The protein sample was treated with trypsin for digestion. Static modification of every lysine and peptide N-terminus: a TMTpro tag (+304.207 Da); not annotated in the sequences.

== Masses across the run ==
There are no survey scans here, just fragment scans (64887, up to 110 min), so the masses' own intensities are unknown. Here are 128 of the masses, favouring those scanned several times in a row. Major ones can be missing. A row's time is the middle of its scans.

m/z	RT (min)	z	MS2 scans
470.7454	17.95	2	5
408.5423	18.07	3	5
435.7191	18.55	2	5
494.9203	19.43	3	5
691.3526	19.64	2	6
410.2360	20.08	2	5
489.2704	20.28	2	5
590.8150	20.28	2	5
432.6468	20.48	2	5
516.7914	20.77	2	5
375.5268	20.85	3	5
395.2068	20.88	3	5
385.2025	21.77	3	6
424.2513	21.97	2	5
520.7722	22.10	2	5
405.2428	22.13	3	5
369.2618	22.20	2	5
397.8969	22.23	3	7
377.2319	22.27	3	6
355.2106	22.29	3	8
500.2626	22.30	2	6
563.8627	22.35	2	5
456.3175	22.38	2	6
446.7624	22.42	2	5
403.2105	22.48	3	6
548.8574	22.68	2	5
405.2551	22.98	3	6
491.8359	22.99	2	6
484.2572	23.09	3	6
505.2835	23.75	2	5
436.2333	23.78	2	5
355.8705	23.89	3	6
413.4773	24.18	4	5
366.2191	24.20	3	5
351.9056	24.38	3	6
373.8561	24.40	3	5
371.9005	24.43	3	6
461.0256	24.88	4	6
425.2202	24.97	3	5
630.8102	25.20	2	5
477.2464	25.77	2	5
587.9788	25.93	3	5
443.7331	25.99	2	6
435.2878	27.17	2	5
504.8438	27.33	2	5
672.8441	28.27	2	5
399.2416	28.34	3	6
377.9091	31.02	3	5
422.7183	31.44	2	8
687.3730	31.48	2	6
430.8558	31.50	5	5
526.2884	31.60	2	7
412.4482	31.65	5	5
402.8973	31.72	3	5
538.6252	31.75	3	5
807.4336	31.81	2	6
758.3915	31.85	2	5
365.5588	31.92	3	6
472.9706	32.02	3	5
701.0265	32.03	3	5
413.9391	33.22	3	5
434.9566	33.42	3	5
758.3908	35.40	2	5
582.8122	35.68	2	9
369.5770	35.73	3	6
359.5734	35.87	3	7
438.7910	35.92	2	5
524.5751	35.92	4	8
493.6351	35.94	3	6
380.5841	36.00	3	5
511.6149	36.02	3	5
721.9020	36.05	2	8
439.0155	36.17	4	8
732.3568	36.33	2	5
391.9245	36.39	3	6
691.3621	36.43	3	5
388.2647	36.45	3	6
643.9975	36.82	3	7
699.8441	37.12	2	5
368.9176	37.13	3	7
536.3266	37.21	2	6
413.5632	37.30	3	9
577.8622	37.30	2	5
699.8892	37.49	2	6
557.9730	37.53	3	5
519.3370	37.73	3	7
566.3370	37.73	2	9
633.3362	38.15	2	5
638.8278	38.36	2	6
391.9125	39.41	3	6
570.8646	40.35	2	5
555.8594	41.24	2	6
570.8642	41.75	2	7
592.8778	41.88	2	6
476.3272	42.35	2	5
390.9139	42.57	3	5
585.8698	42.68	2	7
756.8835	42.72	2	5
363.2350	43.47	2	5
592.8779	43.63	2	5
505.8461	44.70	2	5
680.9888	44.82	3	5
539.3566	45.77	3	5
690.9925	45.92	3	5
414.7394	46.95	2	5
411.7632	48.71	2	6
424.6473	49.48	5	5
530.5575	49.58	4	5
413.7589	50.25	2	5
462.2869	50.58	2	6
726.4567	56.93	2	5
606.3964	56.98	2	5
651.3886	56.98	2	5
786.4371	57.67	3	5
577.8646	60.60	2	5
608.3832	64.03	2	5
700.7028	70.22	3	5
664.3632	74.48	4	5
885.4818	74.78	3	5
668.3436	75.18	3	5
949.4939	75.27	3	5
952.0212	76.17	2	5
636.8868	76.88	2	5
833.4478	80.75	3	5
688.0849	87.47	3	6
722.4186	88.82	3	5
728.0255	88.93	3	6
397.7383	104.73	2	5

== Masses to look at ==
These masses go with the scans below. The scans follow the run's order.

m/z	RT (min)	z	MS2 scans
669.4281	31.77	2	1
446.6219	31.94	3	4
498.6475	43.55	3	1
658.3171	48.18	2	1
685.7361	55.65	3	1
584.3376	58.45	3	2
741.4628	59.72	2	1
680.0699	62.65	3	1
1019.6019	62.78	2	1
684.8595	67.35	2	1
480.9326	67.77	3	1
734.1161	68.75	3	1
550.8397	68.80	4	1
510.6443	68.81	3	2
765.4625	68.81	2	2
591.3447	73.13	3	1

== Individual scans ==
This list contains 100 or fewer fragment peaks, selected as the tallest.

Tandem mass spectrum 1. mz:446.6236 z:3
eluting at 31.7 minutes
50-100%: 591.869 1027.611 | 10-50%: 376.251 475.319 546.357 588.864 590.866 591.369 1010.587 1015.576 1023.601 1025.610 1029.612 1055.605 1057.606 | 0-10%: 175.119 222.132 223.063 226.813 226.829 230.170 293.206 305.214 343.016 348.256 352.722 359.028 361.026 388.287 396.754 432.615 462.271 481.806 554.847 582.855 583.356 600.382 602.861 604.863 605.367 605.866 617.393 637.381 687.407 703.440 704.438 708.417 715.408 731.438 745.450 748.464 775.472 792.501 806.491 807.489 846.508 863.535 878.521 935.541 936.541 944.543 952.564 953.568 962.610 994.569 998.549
Interpretation: AVAANKR (high, 90%)
Fragment matches:
175.119: y1
792.501: y4
396.754: y4^2+
863.535: y5
962.610: y6
481.806: y6^2+
376.251: b1
475.319: b2
546.357: b3
617.393: b4
731.438: b5
704.438: y3-NH3
352.722: y3-NH3^2+
775.472: y4-NH3
846.508: y5-NH3
348.256: a1
703.440: a5
305.214: cleaved tag

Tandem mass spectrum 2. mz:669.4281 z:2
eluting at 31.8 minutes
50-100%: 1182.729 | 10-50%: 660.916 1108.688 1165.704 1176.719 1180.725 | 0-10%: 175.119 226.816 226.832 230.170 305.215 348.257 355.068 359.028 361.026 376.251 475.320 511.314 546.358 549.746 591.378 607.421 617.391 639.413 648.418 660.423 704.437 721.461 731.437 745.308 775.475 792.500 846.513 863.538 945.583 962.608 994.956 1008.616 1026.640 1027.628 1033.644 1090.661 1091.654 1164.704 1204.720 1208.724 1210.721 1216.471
The same neutral mass as scan 1, at another charge and at about the same time. Recurring here: that scan's b2, b3, b4, b5, y1, y4, y5 and y6.
Interpretation: AVAANKR (very high, 99%)
Fragment matches:
175.119: y1
607.421: y2
721.461: y3
792.500: y4
863.538: y5
962.608: y6
376.251: b1
475.320: b2
546.358: b3
617.391: b4
731.437: b5
704.437: y3-NH3
775.475: y4-NH3
846.513: y5-NH3
945.583: y6-NH3
348.257: a1
660.423: parent-H2O^2+
660.916: parent-NH3^2+
305.215: cleaved tag

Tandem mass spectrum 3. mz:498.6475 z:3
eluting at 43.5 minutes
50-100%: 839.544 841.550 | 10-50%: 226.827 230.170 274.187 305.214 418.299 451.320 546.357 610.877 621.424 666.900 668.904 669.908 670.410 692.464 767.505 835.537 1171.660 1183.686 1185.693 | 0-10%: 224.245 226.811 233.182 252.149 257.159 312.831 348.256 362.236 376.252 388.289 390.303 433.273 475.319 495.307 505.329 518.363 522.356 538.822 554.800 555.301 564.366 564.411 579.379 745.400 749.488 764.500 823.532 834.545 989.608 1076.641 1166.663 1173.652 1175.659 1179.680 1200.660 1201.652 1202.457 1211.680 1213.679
Interpretation: LSPGKEVR (high, 95%)
Fragment matches:
274.187: y2
835.537: y4
989.608: y6
495.307: y6^2+
1076.641: y7
538.822: y7^2+
418.299: b1
505.329: b2
546.357: b5^2+
610.877: b6^2+
257.159: y2-NH3
390.303: a1
305.214: cleaved tag

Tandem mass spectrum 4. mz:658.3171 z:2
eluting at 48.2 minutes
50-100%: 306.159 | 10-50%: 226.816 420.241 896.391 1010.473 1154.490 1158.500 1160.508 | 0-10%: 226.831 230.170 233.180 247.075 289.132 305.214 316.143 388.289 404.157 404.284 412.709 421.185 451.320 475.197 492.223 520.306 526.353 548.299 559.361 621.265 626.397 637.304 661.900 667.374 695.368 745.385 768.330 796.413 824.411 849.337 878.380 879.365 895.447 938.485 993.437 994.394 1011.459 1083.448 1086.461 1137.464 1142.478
Interpretation: DQFEADMR (very high, 99%)
Fragment matches:
306.159: y2
421.185: y3
492.223: y4
621.265: y5
768.330: y6
896.391: y7
420.241: b1
548.299: b2
695.368: b3
824.411: b4
895.447: b5
1010.473: b6
289.132: y2-NH3
404.157: y3-NH3
475.197: y4-NH3
878.380: y7-H2O
879.365: y7-NH3
520.306: a2
667.374: a3
796.413: a4
247.075: internal-DM
305.214: cleaved tag

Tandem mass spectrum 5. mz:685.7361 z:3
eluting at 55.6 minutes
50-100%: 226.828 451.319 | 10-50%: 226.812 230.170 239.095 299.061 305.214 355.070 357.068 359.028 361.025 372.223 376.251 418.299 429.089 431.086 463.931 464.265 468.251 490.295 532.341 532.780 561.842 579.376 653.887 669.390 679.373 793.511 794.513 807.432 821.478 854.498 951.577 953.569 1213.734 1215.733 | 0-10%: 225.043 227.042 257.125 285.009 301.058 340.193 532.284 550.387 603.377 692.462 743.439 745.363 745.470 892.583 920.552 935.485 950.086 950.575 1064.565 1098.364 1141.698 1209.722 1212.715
Interpretation: QVM(ox)QQQVVTLQK with an M+1 precursor (very high, 99%)
Fragment matches:
451.319: y1
579.376: y2
692.462: y3
793.511: y4
892.583: y5
532.341: b2
679.373: b3
807.432: b4
935.485: b5
743.439: b4-CH4SO
305.214: cleaved tag
794.513: y4 isotope

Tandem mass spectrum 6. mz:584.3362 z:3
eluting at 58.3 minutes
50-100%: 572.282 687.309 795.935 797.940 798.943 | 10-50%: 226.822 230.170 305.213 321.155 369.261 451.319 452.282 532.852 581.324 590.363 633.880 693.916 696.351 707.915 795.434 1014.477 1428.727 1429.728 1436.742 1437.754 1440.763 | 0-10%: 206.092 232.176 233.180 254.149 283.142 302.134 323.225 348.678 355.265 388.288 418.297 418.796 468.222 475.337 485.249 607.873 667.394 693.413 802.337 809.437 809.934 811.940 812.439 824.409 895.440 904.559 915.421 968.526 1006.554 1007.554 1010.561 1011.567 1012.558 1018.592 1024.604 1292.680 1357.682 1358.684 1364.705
Interpretation: KVIDDSFYR (very high, 99%)
Fragment matches:
485.249: y3
572.282: y4
687.309: y5
802.337: y6
915.421: y7
369.261: b1^2+
418.796: b2^2+
475.337: b3^2+
532.852: b4^2+
590.363: b5^2+
633.880: b6^2+
321.155: y2-NH3
468.222: y3-NH3
305.213: cleaved tag

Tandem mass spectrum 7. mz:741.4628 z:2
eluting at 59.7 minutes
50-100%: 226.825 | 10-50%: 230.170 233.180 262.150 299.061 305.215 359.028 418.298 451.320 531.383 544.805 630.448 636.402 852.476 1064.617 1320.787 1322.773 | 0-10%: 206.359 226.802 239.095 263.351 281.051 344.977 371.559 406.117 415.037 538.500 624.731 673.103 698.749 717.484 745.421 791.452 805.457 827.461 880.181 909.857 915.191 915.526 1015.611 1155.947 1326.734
Interpretation: ILVSEGQK (very high, 98%)
Fragment matches:
451.320: y1
636.402: y3
852.476: y5
1064.617: y7
418.298: b1
531.383: b2
630.448: b3
717.484: b4
305.215: cleaved tag

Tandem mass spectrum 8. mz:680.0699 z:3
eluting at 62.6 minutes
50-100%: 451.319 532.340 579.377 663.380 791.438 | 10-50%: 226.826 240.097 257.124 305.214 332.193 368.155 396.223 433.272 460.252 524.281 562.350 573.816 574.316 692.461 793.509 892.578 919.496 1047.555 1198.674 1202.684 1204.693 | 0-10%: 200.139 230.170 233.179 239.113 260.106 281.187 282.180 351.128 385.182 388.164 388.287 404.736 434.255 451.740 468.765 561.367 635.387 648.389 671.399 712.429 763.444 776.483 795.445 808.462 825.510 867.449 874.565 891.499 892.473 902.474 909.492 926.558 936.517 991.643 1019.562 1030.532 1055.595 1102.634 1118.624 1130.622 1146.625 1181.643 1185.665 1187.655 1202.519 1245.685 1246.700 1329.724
Interpretation: QVMQQQVVTLQK (very high, 99%)
Fragment matches:
451.319: y1
579.377: y2
692.461: y3
793.509: y4
892.578: y5
991.643: y6
433.272: b1
532.340: b2
663.380: b3
791.438: b4
919.496: b5
1047.555: b6
1146.625: b7
1245.685: b8
561.367: y2-H2O
562.350: y2-NH3
776.483: y4-NH3
874.565: y5-H2O
902.474: b5-NH3
1030.532: b6-NH3
635.387: a3
763.444: a4
891.499: a5
1019.562: a6
1118.624: a7
257.124: internal-QQ
260.106: internal-MQ
385.182: internal-QQQ
388.164: internal-MQQ
305.214: cleaved tag

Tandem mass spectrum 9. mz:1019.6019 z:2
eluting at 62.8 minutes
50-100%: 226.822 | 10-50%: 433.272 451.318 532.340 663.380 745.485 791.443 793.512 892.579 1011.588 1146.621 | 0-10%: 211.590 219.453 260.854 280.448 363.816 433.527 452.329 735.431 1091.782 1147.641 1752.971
Same neutral mass as scan 8, in a different charge state and at about the same time. Recurring here: scan 8's b1, b2, b3, b4, b7, y1, y4 and y5.
Interpretation: QVMQQQVVTLQK (very high, 99%)
Fragment matches:
451.318: y1
793.512: y4
892.579: y5
433.272: b1
532.340: b2
663.380: b3
791.443: b4
1146.621: b7

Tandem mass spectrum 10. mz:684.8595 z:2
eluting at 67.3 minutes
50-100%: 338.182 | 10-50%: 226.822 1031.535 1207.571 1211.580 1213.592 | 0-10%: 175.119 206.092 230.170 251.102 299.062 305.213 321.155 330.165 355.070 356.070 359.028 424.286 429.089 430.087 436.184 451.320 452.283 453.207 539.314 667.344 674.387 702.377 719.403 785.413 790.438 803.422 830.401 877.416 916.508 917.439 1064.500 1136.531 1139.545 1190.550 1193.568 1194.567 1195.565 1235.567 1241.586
Interpretation: FSYTLDYR (very high, 99%)
Fragment matches:
175.119: y1
338.182: y2
453.207: y3
667.344: y5
830.401: y6
917.439: y7
452.283: b1
539.314: b2
702.377: b3
803.422: b4
916.508: b5
1031.535: b6
321.155: y2-NH3
436.184: y3-NH3
785.413: b4-H2O
424.286: a1
674.387: a3
251.102: internal-SY
330.165: internal-TLD
305.213: cleaved tag

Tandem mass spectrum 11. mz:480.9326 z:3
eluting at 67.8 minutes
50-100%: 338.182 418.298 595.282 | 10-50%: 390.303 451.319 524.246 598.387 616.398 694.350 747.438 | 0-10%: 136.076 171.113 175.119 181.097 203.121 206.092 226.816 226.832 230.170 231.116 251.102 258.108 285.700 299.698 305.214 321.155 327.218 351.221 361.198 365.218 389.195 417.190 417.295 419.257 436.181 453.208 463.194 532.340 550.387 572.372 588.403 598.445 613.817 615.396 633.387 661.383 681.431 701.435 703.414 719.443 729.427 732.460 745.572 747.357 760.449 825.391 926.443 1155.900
Interpretation: IPTMVAADYR (very high, 99%)
Fragment matches:
175.119: y1
338.182: y2
453.208: y3
524.246: y4
595.282: y5
694.350: y6
825.391: y7
926.443: y8
418.298: b1
616.398: b3
747.438: b4
321.155: y2-NH3
436.181: y3-NH3
598.387: b3-H2O
729.427: b4-H2O
390.303: a1
588.403: a3
719.443: a4
171.113: internal-VA
203.121: internal-MV-CO
231.116: internal-MV
258.108: internal-AAD
136.076: immonium Y
305.214: cleaved tag

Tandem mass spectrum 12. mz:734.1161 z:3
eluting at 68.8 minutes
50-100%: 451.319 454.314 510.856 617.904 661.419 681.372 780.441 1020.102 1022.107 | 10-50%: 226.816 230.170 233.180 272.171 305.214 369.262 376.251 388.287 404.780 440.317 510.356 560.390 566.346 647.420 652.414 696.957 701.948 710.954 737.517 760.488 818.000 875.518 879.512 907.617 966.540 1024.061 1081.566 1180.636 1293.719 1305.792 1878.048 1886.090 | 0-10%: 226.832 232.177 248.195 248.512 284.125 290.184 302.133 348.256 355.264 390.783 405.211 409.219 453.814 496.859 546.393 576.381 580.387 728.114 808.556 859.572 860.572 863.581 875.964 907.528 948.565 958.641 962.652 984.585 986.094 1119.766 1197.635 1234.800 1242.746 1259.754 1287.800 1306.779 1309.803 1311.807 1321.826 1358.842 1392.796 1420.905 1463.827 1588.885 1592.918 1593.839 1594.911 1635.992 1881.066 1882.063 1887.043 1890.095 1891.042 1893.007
Interpretation: KAVLVDSVVDDK (very high, 99%)
Fragment matches:
451.319: y1
566.346: y2
681.372: y3
780.441: y4
879.512: y5
966.540: y6
1081.566: y7
1180.636: y8
1293.719: y9
1392.796: y10
1463.827: y11
737.517: b1
369.262: b1^2+
808.556: b2
404.780: b2^2+
907.617: b3
454.314: b3^2+
510.856: b4^2+
1119.766: b5
560.390: b5^2+
1234.800: b6
617.904: b6^2+
1321.826: b7
661.419: b7^2+
1420.905: b8
710.954: b8^2+
760.488: b9^2+
818.000: b10^2+
875.518: b11^2+
652.414: b7-H2O^2+
701.948: b8-H2O^2+
728.114: parent-H2O^3+
284.125: internal-VDS-H2O
302.133: internal-VDS
305.214: cleaved tag

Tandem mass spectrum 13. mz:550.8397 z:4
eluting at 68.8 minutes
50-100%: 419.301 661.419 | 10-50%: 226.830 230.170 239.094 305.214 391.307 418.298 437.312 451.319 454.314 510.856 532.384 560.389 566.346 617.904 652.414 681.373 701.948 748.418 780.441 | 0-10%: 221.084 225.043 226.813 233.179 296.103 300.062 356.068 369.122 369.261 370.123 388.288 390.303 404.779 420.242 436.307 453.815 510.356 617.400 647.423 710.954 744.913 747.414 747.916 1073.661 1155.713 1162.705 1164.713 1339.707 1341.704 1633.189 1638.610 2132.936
The same neutral mass as scan 12, in a different charge state and at about the same time. The peaks in common include that scan's b5^2+, b6^2+, b7^2+, b8^2+, y1, y2, y3 and y4.
Interpretation: KAVLVDSVVDDK (very high, 99%)
Fragment matches:
451.319: y1
566.346: y2
681.373: y3
780.441: y4
369.261: b1^2+
404.779: b2^2+
454.314: b3^2+
510.856: b4^2+
560.389: b5^2+
617.904: b6^2+
661.419: b7^2+
710.954: b8^2+
652.414: b7-H2O^2+
701.948: b8-H2O^2+
305.214: cleaved tag

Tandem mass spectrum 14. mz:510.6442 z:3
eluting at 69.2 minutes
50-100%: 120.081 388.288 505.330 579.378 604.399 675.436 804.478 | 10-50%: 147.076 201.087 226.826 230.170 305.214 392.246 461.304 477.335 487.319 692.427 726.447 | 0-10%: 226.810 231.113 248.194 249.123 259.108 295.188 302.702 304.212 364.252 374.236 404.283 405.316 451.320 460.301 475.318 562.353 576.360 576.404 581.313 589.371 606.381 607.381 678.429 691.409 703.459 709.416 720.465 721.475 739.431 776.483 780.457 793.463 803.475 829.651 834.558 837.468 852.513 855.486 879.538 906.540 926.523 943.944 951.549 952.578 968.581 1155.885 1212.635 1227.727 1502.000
Interpretation: SIVAEFKQ (very high, 99%)
Fragment matches:
147.076: y1
579.378: y2
726.447: y3
855.486: y4
926.523: y5
392.246: b1
505.330: b2
604.399: b3
675.436: b4
804.478: b5
951.549: b6
692.427: b7^2+
562.353: y2-NH3
709.416: y3-NH3
487.319: b2-H2O
364.252: a1
477.335: a2
576.404: a3
776.483: a5
201.087: internal-AE
780.457: internal-AEFK
120.081: immonium F
305.214: cleaved tag

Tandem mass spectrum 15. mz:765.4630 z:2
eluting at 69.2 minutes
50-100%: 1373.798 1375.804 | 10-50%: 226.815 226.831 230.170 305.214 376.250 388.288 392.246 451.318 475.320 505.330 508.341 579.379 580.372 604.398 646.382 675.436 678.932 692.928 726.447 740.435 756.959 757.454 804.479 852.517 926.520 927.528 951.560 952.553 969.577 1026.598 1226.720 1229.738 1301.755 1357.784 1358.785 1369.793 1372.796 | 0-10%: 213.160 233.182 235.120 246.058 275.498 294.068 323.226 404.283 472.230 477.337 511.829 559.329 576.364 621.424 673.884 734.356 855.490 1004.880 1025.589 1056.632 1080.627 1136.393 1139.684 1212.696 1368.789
Same neutral mass as scan 14, at another charge and at about the same time. Recurring here: that scan's b2, b3, b4, b5, y2, y3, y4 and y5.
Interpretation: SIVAEFKQ (very high, 99%)
Fragment matches:
579.379: y2
726.447: y3
855.490: y4
926.520: y5
1025.589: y6
392.246: b1
505.330: b2
604.398: b3
675.436: b4
804.479: b5
477.337: a2
305.214: cleaved tag
Apparently also in the isolation window: AVTYLVEK, charge 2, m/z 765.97; its peaks: y1 451.318, b2 475.320, b3 576.364, b5 852.517, y6 1056.632, b7 1080.627

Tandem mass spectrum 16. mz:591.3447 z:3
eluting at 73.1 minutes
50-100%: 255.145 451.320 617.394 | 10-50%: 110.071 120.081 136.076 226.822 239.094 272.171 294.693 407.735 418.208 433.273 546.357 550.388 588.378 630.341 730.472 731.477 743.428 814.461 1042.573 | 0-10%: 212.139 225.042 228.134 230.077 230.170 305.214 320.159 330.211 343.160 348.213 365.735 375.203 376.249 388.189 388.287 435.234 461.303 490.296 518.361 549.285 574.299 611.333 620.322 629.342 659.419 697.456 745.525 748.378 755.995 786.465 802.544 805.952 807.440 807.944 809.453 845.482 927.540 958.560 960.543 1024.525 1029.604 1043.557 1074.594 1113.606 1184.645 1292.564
Interpretation: D(-h2o)IDLALDAAHK (low, 45%); alternatively DID(-h2o)LALDAAHK (low, 45%)
Fragment matches, taking the likeliest candidate:
451.320: y1
588.378: y2
294.693: y2^2+
659.419: y3
330.211: y3^2+
365.735: y4^2+
845.482: y5
958.560: y6
1029.604: y7
630.341: b3
743.428: b4
814.461: b5
927.540: b6
1042.573: b7
1113.606: b8
1184.645: b9
786.465: a5
110.071: immonium H
305.214: cleaved tag

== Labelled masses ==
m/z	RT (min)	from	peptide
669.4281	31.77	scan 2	AVAANKR
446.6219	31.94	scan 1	AVAANKR
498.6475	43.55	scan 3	LSPGKEVR
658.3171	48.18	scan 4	DQFEADMR
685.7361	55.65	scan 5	QVM(ox)QQQVVTLQK with an M+1 precursor
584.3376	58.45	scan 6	KVIDDSFYR
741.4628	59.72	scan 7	ILVSEGQK
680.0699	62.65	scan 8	QVMQQQVVTLQK
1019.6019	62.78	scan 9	QVMQQQVVTLQK
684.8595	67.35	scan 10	FSYTLDYR
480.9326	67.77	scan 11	IPTMVAADYR
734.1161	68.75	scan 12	KAVLVDSVVDDK
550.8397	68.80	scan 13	KAVLVDSVVDDK
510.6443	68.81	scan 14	SIVAEFKQ
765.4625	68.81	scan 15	SIVAEFKQ
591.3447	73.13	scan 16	D(-h2o)IDLALDAAHK (site uncertain)